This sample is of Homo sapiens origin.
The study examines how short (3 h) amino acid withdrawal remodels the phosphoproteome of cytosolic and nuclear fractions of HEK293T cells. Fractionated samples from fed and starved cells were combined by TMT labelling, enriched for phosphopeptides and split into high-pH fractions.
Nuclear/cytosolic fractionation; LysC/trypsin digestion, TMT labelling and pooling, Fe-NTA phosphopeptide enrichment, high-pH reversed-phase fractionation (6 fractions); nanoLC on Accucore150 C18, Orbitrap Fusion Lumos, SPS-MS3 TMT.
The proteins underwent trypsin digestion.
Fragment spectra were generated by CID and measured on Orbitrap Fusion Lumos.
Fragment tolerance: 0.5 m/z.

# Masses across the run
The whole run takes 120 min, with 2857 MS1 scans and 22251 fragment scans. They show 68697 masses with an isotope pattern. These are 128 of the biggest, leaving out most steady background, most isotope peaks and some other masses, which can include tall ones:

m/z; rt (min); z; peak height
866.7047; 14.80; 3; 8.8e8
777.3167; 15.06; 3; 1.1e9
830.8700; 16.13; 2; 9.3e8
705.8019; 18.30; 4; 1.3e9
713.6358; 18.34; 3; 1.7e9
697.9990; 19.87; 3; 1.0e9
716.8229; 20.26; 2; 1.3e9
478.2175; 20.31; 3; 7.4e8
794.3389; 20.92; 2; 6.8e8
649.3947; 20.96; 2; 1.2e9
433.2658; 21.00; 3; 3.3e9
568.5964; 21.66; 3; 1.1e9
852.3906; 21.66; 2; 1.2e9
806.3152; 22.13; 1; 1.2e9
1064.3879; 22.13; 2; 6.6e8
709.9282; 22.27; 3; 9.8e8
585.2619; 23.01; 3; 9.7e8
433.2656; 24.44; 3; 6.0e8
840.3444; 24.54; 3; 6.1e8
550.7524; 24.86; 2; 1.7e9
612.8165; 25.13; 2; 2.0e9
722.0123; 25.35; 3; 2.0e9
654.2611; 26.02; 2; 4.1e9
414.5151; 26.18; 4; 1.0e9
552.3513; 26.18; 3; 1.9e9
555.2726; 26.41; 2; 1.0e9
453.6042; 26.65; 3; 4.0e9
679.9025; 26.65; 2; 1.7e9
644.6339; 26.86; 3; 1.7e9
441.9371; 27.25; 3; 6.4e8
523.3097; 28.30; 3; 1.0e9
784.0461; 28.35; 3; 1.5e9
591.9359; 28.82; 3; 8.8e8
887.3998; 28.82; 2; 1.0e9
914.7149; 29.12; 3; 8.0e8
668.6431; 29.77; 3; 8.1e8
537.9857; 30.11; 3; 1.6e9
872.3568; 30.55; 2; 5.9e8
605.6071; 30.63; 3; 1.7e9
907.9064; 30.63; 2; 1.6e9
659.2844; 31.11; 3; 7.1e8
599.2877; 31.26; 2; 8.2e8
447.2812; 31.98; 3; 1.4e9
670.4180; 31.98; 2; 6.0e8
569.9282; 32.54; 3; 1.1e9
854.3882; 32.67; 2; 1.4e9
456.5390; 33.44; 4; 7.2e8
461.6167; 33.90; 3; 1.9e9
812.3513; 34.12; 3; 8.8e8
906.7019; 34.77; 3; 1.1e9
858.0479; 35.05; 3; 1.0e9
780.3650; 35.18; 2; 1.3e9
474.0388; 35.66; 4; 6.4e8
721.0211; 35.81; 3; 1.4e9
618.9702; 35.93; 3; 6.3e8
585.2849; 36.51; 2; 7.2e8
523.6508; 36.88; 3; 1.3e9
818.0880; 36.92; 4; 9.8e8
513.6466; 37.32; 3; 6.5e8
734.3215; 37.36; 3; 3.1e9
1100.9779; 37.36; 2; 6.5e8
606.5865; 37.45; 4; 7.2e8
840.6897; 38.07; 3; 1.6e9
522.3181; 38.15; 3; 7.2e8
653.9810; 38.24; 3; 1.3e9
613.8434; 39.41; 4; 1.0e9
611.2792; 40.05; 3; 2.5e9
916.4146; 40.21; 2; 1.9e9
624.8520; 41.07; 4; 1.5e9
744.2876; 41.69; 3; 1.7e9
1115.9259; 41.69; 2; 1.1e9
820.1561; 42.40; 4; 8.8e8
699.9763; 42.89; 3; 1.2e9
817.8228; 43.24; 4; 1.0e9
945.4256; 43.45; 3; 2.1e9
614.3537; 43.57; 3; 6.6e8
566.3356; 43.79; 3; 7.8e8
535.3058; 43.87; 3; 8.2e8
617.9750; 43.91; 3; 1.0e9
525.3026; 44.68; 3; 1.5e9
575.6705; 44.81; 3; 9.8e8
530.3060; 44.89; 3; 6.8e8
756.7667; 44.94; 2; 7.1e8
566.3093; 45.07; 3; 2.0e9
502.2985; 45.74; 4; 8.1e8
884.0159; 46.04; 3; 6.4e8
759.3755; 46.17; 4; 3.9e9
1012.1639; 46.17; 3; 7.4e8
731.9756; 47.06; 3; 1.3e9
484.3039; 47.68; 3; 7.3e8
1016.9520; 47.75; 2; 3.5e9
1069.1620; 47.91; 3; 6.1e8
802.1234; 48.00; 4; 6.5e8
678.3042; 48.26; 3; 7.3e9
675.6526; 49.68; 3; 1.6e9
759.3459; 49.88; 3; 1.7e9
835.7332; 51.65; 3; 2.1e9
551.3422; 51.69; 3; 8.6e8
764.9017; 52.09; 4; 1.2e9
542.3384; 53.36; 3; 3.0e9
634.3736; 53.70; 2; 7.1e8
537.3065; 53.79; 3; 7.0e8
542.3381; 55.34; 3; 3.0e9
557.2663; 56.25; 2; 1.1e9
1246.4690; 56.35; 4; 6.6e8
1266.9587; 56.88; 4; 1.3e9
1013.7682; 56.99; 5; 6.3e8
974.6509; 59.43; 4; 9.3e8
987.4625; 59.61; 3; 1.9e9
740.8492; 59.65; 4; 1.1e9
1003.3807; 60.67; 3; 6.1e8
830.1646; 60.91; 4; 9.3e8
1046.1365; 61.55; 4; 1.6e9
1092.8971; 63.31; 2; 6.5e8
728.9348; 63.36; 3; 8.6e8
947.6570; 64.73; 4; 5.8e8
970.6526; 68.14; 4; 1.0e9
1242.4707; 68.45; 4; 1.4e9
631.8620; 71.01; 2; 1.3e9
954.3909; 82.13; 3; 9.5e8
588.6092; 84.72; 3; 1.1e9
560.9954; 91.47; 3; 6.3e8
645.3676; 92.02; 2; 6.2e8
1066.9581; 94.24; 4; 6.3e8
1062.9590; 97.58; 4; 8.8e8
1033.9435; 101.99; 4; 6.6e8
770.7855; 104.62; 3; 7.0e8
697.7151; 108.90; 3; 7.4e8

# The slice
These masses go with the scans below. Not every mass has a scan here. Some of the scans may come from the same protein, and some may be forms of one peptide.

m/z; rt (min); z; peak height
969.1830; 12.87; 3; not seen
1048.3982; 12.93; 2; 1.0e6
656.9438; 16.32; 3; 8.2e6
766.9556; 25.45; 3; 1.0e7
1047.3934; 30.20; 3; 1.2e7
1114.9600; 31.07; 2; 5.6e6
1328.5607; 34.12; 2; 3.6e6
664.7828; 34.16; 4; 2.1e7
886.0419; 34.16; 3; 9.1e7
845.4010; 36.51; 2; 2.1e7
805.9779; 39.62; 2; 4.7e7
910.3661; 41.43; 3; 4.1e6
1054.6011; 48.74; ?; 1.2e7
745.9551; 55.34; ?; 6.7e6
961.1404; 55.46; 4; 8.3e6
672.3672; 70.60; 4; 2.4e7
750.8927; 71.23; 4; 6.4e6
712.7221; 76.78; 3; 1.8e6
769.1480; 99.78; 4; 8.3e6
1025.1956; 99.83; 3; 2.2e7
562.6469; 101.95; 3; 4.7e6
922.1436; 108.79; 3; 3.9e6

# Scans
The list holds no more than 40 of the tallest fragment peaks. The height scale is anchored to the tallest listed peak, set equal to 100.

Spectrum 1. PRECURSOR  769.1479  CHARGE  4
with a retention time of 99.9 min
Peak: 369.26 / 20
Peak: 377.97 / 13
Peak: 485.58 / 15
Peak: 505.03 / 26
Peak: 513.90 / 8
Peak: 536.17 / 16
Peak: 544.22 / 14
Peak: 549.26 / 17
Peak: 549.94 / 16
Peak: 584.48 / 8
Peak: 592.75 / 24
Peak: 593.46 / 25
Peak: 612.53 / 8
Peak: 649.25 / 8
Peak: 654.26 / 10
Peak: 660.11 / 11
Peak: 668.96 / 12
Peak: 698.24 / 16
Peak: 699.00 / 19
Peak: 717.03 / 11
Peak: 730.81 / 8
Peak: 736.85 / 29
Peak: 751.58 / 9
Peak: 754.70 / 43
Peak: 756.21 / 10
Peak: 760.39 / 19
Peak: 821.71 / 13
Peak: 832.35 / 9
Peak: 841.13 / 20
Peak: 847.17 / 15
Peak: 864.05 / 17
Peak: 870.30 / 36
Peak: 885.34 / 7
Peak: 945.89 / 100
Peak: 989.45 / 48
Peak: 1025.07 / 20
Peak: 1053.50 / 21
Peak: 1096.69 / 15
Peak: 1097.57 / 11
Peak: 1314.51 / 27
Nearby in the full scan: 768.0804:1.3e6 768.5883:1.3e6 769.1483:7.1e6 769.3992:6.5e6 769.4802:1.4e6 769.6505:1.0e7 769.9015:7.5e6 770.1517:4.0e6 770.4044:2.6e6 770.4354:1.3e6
Matched peaks: y3 (369.26), y4 (536.17), y5 (649.25), y12++ (654.26), y14++ (754.70), y18++ (945.89), y21++ (1053.50), y22++ (1096.69), b4 (544.22), b9++ (513.90), y6-NH3 (760.39), y19++ or b20-H2O++ (989.45)
Best hit: [+229.1629]-ASVGPLQSGASPTPSISASASTLQLS[+79.9663]PPR [probable, 90%]
From: Zinc finger protein 280D (ZNF280D, Q6N043)

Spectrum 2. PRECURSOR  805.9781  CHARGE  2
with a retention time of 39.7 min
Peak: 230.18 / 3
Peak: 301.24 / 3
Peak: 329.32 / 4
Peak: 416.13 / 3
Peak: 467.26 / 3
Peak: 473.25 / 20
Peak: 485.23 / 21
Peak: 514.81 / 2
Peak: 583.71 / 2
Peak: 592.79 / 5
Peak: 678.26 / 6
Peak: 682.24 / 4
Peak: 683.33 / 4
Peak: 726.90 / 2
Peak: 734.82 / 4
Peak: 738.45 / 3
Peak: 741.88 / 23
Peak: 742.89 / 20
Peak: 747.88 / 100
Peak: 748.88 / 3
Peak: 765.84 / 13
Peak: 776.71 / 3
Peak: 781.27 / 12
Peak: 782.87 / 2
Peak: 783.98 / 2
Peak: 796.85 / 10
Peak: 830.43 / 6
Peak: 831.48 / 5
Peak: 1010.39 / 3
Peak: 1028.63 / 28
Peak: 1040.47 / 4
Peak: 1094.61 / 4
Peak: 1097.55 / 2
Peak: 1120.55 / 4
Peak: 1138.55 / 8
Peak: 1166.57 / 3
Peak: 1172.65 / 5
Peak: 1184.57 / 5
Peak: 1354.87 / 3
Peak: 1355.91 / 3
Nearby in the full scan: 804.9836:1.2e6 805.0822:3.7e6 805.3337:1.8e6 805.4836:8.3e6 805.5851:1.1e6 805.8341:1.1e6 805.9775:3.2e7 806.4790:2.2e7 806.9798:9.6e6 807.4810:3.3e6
Matched peaks: y2 (473.25), y3 (830.43), y5 (1028.63), y5++ (514.81), b2 (416.13), b5 (781.27), b6 (1138.55), y6-H3PO4 (1097.55), y7-H3PO4 (1184.57), y7-H3PO4++ (592.79), b3-H3PO4 (485.23), b5-H3PO4 (683.33), b6-H3PO4 (1040.47), b6-H2O (1120.55), a1 (301.24), precursor-H2O++ (796.85)
Best hit: [+229.1629]-VSS[+79.9663]PTK[+229.1629]PK[+229.1629] [confident, 98%]
From: General transcription factor 3C polypeptide 2 (GTF3C2, Q8WUA4)

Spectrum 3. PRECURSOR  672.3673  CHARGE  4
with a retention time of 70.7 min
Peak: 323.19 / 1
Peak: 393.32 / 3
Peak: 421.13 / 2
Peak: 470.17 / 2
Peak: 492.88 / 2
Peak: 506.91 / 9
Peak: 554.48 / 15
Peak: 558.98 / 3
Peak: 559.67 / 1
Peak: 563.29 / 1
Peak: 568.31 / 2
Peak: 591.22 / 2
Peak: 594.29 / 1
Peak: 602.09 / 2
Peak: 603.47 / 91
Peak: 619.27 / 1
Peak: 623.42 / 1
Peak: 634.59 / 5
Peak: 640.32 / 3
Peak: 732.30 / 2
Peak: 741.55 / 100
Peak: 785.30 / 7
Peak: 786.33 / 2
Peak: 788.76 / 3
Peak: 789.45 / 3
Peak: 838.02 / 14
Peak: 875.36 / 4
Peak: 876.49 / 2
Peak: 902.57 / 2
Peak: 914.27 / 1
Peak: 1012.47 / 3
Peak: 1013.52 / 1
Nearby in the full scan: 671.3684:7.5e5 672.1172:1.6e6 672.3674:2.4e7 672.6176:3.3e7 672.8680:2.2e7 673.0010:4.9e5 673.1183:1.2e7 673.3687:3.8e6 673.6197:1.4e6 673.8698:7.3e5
Matched peaks: y3 (591.22), y5 (785.30), y5++ (393.32), y8++ (603.47), y13++ (838.02), y13+++ (558.98), b3 (568.31), b6 (875.36), b7 (1012.47), b7++ (506.91), b10++ (640.32), b12++ (741.55), y13-H3PO4++ (788.76), b15-H3PO4++ (902.57), b15-H3PO4+++ (602.09), y8-H3PO4++ or y7++ (554.48), y5 isotope (786.33), b6 isotope (876.49), b7 isotope (1013.52)
Best hit: [+229.1629]-QPLPPLHPAVSDPRS[+79.9663]PPSQK[+229.1629] [likely, 80%]; or [+229.1629]-QPLPPLHPAVS[+79.9663]DPRSPPSQK[+229.1629] [unlikely, 5%]
Localization is not certain.
From: Chromodomain-helicase-DNA-binding protein 2 (CHD2, O14647)

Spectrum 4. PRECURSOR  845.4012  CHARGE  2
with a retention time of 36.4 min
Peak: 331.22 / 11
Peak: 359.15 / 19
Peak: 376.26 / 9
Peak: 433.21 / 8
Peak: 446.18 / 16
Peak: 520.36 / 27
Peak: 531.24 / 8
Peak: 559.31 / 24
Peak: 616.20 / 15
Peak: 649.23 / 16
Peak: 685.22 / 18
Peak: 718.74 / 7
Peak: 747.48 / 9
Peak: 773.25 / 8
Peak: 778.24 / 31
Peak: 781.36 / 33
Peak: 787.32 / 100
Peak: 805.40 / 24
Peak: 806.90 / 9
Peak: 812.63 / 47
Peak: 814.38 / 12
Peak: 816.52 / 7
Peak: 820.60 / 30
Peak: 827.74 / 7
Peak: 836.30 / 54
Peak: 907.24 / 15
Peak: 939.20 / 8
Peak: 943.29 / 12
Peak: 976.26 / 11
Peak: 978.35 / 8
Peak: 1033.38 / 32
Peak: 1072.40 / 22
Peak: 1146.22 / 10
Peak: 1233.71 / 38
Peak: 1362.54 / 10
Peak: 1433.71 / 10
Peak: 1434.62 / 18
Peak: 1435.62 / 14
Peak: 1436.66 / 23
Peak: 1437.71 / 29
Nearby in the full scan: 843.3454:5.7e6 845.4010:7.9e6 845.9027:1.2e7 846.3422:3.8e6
Matched peaks: y1 (376.26), y2 (433.21), y3 (520.36), y4 (649.23), y5 (778.24), y6 (907.24), b1 (359.15), b2 (446.18), b3 (559.31), b4 (616.20), y7-H3PO4 (976.26), y8-H3PO4 (1033.38), y10-H3PO4 (1233.71), b5-H3PO4 (685.22), b6-H3PO4 (814.38), b7-H3PO4 (943.29), b8-H3PO4 (1072.40), a1 (331.22), a3 (531.24), precursor-H2O++ (836.30)
Best hit: [+229.1629]-ESLGS[+79.9663]EEESGK[+229.1629] [confident, 99%]
From: FACT complex subunit SPT16 (SUPT16H, Q9Y5B9)

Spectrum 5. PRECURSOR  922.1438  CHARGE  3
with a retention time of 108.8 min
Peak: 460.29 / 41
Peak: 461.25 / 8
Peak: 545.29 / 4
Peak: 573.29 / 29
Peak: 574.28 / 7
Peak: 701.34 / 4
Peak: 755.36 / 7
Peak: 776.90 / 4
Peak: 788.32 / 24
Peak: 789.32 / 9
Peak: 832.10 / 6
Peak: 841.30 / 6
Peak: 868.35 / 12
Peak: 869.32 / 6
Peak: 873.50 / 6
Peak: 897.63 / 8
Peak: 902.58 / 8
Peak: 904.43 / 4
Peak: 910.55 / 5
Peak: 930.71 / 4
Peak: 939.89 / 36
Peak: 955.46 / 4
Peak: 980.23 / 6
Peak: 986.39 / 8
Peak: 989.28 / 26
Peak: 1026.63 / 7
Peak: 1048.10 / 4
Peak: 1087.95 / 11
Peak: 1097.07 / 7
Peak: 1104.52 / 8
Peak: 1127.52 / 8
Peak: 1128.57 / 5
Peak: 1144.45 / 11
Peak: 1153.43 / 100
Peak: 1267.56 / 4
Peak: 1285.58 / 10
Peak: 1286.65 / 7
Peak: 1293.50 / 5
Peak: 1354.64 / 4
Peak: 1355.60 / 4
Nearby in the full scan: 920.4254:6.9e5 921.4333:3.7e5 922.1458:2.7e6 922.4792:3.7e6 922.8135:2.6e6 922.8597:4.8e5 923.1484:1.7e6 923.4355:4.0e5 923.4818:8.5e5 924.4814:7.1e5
Matched peaks: y4 (460.29), y5 (573.29), y6 (701.34), y7 (788.32), y9 (986.39), b3 (545.29), b5 (755.36), b6 (868.35), b7 (955.46), b8 (1026.63), b9 (1127.52), b11 (1285.58), b17++ (989.28), b20++ (1153.43), b12-H3PO4 (1354.64), b14-H3PO4++ (776.90), b16++ or b17-H3PO4++ (939.89), b19-H2O++ or b19-NH3++ (1087.95), b20-H2O++ or b20-NH3++ (1144.45), y4 isotope (461.25), y5 isotope (574.28), y7 isotope (789.32), b9 isotope (1128.57), b12-H3PO4 isotope (1355.60)
Best hit: [+229.1629]-VSEPLLSATSAS[+79.9663]PTQVVSQLPMGR [likely, 80%]; or [+229.1629]-VSEPLLSATSASPT[+79.9663]QVVSQLPMGR [unlikely, 10%]; or [+229.1629]-VSEPLLSATS[+79.9663]ASPTQVVSQLPMGR [unlikely, 5%]
Localization is not certain.
From: Myocardin-related transcription factor A (MRTFA, Q969V6)

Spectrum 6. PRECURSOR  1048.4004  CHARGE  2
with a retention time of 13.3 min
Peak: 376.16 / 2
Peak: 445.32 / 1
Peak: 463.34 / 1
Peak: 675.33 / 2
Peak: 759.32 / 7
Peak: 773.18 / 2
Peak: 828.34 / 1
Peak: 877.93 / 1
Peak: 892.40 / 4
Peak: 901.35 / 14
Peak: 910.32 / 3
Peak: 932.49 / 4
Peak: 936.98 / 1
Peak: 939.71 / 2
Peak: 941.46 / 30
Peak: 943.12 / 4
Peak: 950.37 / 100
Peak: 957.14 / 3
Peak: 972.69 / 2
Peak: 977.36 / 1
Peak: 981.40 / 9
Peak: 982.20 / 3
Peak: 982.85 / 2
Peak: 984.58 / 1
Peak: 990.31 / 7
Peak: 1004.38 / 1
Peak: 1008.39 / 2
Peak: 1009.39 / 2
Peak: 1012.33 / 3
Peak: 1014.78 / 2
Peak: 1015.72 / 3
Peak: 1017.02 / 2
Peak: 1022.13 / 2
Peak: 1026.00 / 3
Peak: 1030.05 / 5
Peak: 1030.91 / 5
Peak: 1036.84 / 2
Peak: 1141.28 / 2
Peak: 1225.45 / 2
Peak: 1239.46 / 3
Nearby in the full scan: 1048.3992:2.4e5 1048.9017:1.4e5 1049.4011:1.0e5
Matched peaks: y1 (376.16), y4 (773.18), b5 (759.32), y4-H3PO4 (675.33), y6-H3PO4 (957.14), y8-H3PO4 (1239.46), b6-H3PO4 (828.34), b7-H3PO4 (943.12), b9-H3PO4 (1225.45)
Best hit: [+229.1629]-AQTNDS[+79.9663]DS[+79.9663]DT[+79.9663]ESK[+229.1629] [possible, 45%]; or [+229.1629]-AQTNDS[+79.9663]DS[+79.9663]DTES[+79.9663]K[+229.1629] [possible, 40%]
Localization is not certain.
From: Chromodomain-helicase-DNA-binding protein 2 (CHD2, O14647)

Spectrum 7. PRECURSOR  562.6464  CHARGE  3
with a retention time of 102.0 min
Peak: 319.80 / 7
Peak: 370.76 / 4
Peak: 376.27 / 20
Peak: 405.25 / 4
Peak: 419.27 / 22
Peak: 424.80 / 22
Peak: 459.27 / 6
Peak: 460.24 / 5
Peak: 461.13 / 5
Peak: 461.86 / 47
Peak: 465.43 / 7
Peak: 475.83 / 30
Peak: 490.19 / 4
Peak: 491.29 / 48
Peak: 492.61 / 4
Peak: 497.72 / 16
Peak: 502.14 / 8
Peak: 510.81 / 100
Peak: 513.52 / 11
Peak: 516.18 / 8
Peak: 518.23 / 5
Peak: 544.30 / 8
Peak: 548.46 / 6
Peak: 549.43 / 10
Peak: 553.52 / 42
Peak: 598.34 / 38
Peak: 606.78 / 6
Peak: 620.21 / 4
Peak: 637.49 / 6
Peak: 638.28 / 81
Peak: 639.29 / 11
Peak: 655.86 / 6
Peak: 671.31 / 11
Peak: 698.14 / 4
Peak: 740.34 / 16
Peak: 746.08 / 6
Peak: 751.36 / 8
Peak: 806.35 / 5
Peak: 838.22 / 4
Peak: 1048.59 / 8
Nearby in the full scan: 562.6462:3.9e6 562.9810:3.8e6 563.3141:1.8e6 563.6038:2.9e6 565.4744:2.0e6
Matched peaks: y1 (376.27), y2 (491.29), y3 (638.28), y3++ (319.80), y4 (751.36), y5++ (424.80), b4 (671.31), b7 (1048.59), b8++ (598.34), b9++ (655.86), b5-H3PO4 (740.34), b5-H3PO4++ (370.76), b6-H3PO4++ (419.27), b7-H3PO4++ (475.83), b8-H3PO4++ (549.43), b9-H3PO4++ (606.78), y3 isotope (639.29)
Best hit: [+229.1629]-LTLNS[+79.9663]PIFDK[+229.1629] [confident, 98%]
From: Cyclin-dependent kinase 16 (CDK16, Q00536)

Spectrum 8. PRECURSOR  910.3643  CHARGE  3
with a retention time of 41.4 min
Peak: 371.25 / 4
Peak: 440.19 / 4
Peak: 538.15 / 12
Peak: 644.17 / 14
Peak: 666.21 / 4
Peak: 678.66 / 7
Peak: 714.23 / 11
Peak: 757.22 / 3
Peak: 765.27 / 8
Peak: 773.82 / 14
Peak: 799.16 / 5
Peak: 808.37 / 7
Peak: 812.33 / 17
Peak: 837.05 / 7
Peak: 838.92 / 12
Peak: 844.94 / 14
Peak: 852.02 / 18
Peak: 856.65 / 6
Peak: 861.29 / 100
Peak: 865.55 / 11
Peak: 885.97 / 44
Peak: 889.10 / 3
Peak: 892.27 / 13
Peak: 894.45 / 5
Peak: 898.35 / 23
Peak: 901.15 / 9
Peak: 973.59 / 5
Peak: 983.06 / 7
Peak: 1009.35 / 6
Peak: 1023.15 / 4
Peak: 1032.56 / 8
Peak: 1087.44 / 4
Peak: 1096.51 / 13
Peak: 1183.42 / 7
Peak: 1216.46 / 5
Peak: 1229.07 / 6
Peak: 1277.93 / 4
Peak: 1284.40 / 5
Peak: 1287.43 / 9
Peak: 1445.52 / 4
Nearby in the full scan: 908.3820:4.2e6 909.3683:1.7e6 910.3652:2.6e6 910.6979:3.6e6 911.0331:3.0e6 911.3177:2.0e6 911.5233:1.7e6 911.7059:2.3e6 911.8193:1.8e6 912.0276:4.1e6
Matched peaks: y3 (371.25), y4 (538.15), y5 (666.21), y6 (765.27), y7 (894.45), y8 (1009.35), y10 (1183.42), y11 (1284.40), b9 (1216.46), b10 (1287.43), b10++ (644.17), b12 (1445.52), b13++ (773.82), b15++ (861.29), b18++ (1032.56), b22++ (1277.93), y4-H3PO4 (440.19), b12-H2O++ (714.23), b14-H2O++ (808.37), b15-H2O++ (852.02), b19-H2O++ (1087.44), b22-H3PO4++ (1229.07), y15-H2O++ or b15-H3PO4++ (812.33), b19++ or y9 (1096.51)
Best hit: [+229.1629]-MGS[+79.9663]DGESDQASATSSDEVQS[+79.9663]PVR [likely, 70%]; or [+229.1629]-MGSDGES[+79.9663]DQASATSSDEVQS[+79.9663]PVR [unlikely, 25%]
Localization is not certain.
From: Cyclin-dependent kinase 16 (CDK16, Q00536)

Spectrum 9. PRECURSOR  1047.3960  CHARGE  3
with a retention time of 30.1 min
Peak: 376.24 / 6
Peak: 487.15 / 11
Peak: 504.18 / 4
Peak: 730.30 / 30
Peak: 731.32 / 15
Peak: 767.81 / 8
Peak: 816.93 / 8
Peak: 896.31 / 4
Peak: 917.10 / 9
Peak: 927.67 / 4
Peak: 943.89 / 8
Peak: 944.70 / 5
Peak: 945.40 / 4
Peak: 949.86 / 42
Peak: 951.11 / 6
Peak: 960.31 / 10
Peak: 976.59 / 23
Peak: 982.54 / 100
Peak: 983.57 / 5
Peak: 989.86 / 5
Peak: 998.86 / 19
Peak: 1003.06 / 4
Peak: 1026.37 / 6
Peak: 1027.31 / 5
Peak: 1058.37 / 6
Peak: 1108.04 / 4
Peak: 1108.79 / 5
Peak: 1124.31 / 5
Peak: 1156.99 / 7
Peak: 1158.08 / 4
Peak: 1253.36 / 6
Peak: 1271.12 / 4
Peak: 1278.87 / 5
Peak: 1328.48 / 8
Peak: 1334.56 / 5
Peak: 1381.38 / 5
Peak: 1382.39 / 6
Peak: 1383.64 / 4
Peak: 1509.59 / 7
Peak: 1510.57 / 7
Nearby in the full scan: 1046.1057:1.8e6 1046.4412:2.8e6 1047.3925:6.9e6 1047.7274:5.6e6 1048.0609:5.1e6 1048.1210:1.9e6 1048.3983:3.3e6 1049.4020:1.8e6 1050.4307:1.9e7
Matched peaks: y1 (376.24), y2 (504.18), y4 (730.30), b2 (487.15), b7 (1124.31), b9 (1381.38), b10 (1509.59), y13-H3PO4++ (896.31), y14-H3PO4++ (960.31), b17-H3PO4++ (1156.99), y4 isotope (731.32), b10 isotope (1510.57)
Best hit: [+229.1629]-QEPS[+79.9663]EDEQEQGT[+79.9663]S[+79.9663]AES[+79.9663]EPEQK[+229.1629] [probable, 90%]
From: Chromodomain-helicase-DNA-binding protein 2 (CHD2, O14647)

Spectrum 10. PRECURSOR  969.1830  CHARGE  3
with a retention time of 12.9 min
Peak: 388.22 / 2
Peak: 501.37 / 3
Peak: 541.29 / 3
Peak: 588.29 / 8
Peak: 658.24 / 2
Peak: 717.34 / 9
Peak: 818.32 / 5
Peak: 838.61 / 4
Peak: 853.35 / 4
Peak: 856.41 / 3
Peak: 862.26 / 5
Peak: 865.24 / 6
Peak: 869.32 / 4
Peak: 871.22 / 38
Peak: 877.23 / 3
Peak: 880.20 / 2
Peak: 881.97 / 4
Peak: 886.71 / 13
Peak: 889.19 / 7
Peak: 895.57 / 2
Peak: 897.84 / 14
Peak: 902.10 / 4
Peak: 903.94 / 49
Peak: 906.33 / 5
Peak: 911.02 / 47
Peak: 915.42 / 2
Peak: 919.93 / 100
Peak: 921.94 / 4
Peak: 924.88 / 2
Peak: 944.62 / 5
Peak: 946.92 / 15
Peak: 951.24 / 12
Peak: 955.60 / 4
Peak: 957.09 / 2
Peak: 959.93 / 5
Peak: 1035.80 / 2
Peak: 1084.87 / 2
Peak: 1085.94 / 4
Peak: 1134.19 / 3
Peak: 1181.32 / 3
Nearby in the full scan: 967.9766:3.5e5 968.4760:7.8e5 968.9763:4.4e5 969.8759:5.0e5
Matched peaks: no assignments
Best hit: not identified

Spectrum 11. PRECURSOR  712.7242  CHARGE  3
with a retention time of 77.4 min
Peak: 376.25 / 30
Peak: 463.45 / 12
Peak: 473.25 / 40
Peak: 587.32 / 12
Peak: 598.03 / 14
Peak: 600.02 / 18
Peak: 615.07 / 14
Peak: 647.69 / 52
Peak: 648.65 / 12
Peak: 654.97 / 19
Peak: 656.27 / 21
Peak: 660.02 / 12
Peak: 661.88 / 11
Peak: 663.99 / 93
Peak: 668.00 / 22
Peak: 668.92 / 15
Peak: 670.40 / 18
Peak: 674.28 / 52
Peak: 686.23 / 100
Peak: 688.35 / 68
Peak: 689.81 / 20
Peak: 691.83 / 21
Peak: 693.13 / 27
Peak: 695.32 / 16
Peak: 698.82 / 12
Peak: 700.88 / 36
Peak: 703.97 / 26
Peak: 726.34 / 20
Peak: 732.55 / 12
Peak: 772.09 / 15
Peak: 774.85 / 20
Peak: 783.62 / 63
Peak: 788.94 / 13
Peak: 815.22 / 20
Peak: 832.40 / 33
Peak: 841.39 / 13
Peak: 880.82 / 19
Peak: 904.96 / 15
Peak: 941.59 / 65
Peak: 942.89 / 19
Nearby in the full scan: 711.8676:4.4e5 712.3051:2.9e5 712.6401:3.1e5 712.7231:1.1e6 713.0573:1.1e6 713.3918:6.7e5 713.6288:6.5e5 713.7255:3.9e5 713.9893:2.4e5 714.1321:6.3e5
Matched peaks: y1 (376.25), y3 (587.32), y10++ (732.55), y11++ (788.94), b10++ (691.83), b11-H3PO4++ (726.34), y2 or b2 (473.25), y4-H3PO4 or b4-NH3 (656.27), b12-H3PO4++ or y12-H3PO4++ (783.62), y12++ or b12++ (832.40), b13++ or y13-H2O++ (880.82)
Best hit: [+229.1629]-QDSLVINLNRS[+79.9663]NPK[+229.1629] [probable, 90%]; or [+229.1629]-QDS[+79.9663]LVINLNRSNPK[+229.1629] [unlikely, 10%]
Localization is not certain.
From: FACT complex subunit SPT16 (SUPT16H, Q9Y5B9)

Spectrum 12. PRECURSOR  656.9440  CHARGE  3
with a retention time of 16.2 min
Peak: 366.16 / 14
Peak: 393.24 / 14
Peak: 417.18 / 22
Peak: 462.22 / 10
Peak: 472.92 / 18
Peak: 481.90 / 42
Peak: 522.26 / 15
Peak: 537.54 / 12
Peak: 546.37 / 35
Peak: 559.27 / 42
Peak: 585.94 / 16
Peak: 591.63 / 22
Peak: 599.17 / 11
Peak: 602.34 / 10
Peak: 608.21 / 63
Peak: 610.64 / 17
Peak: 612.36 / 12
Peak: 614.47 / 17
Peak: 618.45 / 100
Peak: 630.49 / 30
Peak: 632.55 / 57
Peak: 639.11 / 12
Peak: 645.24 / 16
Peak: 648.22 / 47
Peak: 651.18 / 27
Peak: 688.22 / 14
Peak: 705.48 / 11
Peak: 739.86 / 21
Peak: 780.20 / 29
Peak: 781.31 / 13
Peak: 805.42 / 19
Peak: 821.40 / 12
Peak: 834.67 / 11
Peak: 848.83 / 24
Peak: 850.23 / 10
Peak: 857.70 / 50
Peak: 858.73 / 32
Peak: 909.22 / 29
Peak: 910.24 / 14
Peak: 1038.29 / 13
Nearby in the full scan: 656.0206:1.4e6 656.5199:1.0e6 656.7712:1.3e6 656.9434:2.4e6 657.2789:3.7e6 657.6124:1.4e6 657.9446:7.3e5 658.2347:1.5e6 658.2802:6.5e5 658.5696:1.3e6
Matched peaks: b4 (780.20), b5 (909.22), b6 (1038.29), b9++ (705.48), y4-H3PO4 (462.22), y7-H3PO4++ (417.18), y8-H3PO4++ (481.90), y9-H3PO4++ (546.37), y10-H3PO4++ (610.64), b11-H3PO4++ (805.42), b12-H3PO4++ (848.83), b10-H3PO4++ or y12-H3PO4++ (739.86), b4 isotope (781.31), b5 isotope (910.24)
Best hit: [+229.1629]-YEEEEEQSRS[+79.9663]MSR [possible, 45%]; or [+229.1629]-YEEEEEQSRSMS[+79.9663]R [unlikely, 35%]; or [+229.1629]-YEEEEEQS[+79.9663]RSMSR [unlikely, 15%]
Localization is not certain.
From: FACT complex subunit SPT16 (SUPT16H, Q9Y5B9)

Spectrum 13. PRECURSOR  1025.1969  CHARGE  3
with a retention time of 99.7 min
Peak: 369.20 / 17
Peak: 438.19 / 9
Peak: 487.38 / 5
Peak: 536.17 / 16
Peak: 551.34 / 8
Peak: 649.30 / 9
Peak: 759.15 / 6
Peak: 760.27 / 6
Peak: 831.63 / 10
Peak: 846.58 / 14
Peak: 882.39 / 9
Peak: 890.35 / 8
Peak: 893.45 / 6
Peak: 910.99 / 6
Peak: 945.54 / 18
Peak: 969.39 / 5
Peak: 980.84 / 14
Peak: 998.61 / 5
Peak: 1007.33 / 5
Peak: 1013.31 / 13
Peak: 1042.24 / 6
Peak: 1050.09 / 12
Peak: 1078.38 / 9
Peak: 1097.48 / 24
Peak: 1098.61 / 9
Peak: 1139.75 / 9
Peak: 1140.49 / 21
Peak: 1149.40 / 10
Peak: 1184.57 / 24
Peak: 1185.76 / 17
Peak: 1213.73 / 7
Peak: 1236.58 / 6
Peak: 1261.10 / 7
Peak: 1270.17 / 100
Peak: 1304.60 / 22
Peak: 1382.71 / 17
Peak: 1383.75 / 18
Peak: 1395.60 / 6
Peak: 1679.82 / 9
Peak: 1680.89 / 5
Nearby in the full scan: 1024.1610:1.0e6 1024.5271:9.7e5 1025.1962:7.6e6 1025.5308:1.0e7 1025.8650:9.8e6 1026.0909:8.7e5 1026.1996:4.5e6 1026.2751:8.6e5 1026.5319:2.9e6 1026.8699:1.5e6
Same neutral mass as scan 1, at another charge and at about the same time. The peaks in common include that scan's y3, y4, y5 and y18++.
Matched peaks: y3 (369.20), y4 (536.17), y5 (649.30), y7 (890.35), y9 (1078.38), y10 (1149.40), y11 (1236.58), y16++ (846.58), y18++ (945.54), b3 (487.38), b7 (882.39), b8 (969.39), b10 (1097.48), b11 (1184.57), b13 (1382.71), b16 (1679.82), b21++ (1042.24), b25++ (1270.17), y4-H3PO4 (438.19), y5-H3PO4 (551.34), y6-H2O (759.15), y8-H3PO4 (893.45), b16-H2O++ (831.63), b26-H3PO4++ (1304.60), b23-H2O++ or b23-NH3++ (1140.49), b10 isotope (1098.61), b11 isotope (1185.76), b16 isotope (1680.89)
Best hit: [+229.1629]-ASVGPLQSGASPTPSISASASTLQLS[+79.9663]PPR [confident, 99%]
From: Zinc finger protein 280D (ZNF280D, Q6N043)

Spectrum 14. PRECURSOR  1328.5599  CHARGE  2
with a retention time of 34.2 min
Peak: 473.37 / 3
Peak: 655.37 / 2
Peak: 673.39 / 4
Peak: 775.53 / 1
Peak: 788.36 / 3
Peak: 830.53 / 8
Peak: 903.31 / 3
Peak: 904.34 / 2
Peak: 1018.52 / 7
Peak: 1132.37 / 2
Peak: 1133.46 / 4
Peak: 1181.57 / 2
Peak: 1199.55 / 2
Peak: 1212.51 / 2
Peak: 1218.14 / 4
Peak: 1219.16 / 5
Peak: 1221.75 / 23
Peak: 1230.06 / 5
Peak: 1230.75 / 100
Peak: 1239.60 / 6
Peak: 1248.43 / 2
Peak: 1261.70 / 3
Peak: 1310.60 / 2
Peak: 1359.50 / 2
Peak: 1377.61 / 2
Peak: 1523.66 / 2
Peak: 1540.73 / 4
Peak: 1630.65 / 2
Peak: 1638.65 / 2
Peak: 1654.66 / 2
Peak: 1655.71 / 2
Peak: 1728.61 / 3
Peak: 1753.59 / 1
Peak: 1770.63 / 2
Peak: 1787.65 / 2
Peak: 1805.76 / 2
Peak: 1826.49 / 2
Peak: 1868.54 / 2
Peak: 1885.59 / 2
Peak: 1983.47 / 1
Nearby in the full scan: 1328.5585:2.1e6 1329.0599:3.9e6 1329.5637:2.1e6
Matched peaks: y2 (473.37), y4 (673.39), y5 (788.36), y7 (1018.52), y8 (1133.46), y10 (1377.61), b3 (830.53), b8 (1523.66), b9 (1638.65), b10 (1753.59), y4-H2O (655.37), y13-H3PO4 (1728.61), b6-H3PO4 (1181.57), b6-H2O (1261.70), b7-H3PO4 (1310.60), b9-H3PO4 (1540.73), b10-H3PO4 (1655.71), b11-H3PO4 (1770.63)
Best hit: [+229.1629]-K[+229.1629]QDS[+79.9663]S[+79.9663]DEDDDDDEAPK[+229.1629] [confident, 99%]
From: Chromodomain-helicase-DNA-binding protein 2 (CHD2, O14647)

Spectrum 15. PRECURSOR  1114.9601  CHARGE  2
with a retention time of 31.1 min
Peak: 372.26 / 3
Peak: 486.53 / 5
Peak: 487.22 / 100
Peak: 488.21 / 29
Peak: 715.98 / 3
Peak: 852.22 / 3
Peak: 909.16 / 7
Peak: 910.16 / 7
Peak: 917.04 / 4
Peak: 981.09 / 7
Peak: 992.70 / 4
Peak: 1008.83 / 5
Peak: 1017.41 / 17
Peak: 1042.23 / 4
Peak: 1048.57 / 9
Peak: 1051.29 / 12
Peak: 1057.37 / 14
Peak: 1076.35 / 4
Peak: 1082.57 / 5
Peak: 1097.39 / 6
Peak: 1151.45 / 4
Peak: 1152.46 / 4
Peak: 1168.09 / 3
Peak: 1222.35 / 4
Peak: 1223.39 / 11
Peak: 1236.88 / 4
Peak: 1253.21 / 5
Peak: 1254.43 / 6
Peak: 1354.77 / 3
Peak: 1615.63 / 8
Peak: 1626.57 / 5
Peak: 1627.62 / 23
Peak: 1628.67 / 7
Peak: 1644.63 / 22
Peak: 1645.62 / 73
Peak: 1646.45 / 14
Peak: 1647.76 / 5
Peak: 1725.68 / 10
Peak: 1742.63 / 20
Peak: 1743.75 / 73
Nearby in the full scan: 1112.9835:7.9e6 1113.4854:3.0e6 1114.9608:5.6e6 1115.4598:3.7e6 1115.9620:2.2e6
Matched peaks: no assignments
Best hit: no peptide assigned

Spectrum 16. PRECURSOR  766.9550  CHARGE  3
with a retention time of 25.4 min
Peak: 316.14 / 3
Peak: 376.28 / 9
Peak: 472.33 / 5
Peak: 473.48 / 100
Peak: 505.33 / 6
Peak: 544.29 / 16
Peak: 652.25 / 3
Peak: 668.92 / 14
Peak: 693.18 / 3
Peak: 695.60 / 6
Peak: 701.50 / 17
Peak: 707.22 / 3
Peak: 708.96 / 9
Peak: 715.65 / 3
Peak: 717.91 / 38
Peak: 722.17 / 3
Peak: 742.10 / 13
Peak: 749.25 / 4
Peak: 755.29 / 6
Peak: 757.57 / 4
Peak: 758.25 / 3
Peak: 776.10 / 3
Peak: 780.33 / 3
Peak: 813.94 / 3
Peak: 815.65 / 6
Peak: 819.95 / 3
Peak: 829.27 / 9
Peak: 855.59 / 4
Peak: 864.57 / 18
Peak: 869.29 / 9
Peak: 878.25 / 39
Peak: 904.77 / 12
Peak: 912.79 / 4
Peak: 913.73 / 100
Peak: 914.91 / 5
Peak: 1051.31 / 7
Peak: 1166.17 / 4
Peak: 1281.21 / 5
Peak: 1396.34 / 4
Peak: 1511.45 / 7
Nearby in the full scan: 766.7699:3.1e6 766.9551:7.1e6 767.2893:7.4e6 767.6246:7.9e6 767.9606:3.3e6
Relative to scan 14, this peptide measures about 357.26 Da lighter. Recurring here: that scan's y2. Moved by the same mass: that scan's b8 to 1166.17 (b7 here), b9 to 1281.21 (b8 here), b10 to 1396.34 (b9 here).
Matched peaks: y1 (376.28), y2 (473.48), y3 (544.29), b6 (1051.31), b7 (1166.17), b8 (1281.21), b9 (1396.34), b10 (1511.45), b11++ (813.94), b12++ (878.25), b10-H3PO4++ (707.22), b12-H3PO4++ (829.27), b12-H2O++ (869.29), b13-H3PO4++ or y13-H3PO4++ (864.57), b13-H2O++ or y13-H2O++ (904.77), b13++ or y13++ (913.73)
Best hit: [+229.1629]-QDS[+79.9663]S[+79.9663]DEDDDDDEAPK[+229.1629] [confident, 99%]
From: Chromodomain-helicase-DNA-binding protein 2 (CHD2, O14647)

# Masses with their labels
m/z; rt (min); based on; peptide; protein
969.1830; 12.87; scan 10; unknown; -
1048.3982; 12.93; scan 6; [+229.1629]-AQTNDS[+79.9663]DS[+79.9663]DT[+79.9663]ESK[+229.1629] (site uncertain); CHD2
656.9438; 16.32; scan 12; [+229.1629]-YEEEEEQSRS[+79.9663]MSR (site uncertain); SUPT16H
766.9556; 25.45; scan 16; [+229.1629]-QDS[+79.9663]S[+79.9663]DEDDDDDEAPK[+229.1629]; CHD2
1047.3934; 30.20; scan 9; [+229.1629]-QEPS[+79.9663]EDEQEQGT[+79.9663]S[+79.9663]AES[+79.9663]EPEQK[+229.1629]; CHD2
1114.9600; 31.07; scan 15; unknown; -
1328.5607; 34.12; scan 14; [+229.1629]-K[+229.1629]QDS[+79.9663]S[+79.9663]DEDDDDDEAPK[+229.1629]; CHD2
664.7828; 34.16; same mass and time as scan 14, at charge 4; [+229.1629]-K[+229.1629]QDS[+79.9663]S[+79.9663]DEDDDDDEAPK[+229.1629]; CHD2
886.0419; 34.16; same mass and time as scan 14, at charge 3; [+229.1629]-K[+229.1629]QDS[+79.9663]S[+79.9663]DEDDDDDEAPK[+229.1629]; CHD2
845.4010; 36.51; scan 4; [+229.1629]-ESLGS[+79.9663]EEESGK[+229.1629]; SUPT16H
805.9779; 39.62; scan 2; [+229.1629]-VSS[+79.9663]PTK[+229.1629]PK[+229.1629]; GTF3C2
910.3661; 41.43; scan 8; [+229.1629]-MGS[+79.9663]DGESDQASATSSDEVQS[+79.9663]PVR (site uncertain); CDK16
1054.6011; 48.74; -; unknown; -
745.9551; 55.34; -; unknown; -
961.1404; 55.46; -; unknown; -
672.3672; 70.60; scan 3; [+229.1629]-QPLPPLHPAVSDPRS[+79.9663]PPSQK[+229.1629] (site uncertain); CHD2
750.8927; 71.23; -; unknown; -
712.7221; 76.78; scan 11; [+229.1629]-QDSLVINLNRS[+79.9663]NPK[+229.1629] (site uncertain); SUPT16H
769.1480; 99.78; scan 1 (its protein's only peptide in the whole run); [+229.1629]-ASVGPLQSGASPTPSISASASTLQLS[+79.9663]PPR; ZNF280D (rests on one peptide)
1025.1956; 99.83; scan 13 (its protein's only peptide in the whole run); [+229.1629]-ASVGPLQSGASPTPSISASASTLQLS[+79.9663]PPR; ZNF280D (rests on one peptide)
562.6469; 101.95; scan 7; [+229.1629]-LTLNS[+79.9663]PIFDK[+229.1629]; CDK16
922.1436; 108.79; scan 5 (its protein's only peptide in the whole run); [+229.1629]-VSEPLLSATSAS[+79.9663]PTQVVSQLPMGR (site uncertain); MRTFA (rests on one peptide)

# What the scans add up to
- Scans 3, 6, 9, 14 and 16: 5 peptides of Chromodomain-helicase-DNA-binding protein 2 (CHD2, O14647). These scans cover residues 153-173, 204-219, 1080-1092 and 1775-1794 of its 1828 residues.
- Scans 4, 11 and 12: 3 peptides of FACT complex subunit SPT16 (SUPT16H, Q9Y5B9). These scans cover residues 648-661, 978-988 and 1006-1018 of its 1047 residues.
- Scans 7 and 8: 2 peptides of Cyclin-dependent kinase 16 (CDK16, Q00536). These scans cover residues 76-98 and 134-143 of its 496 residues.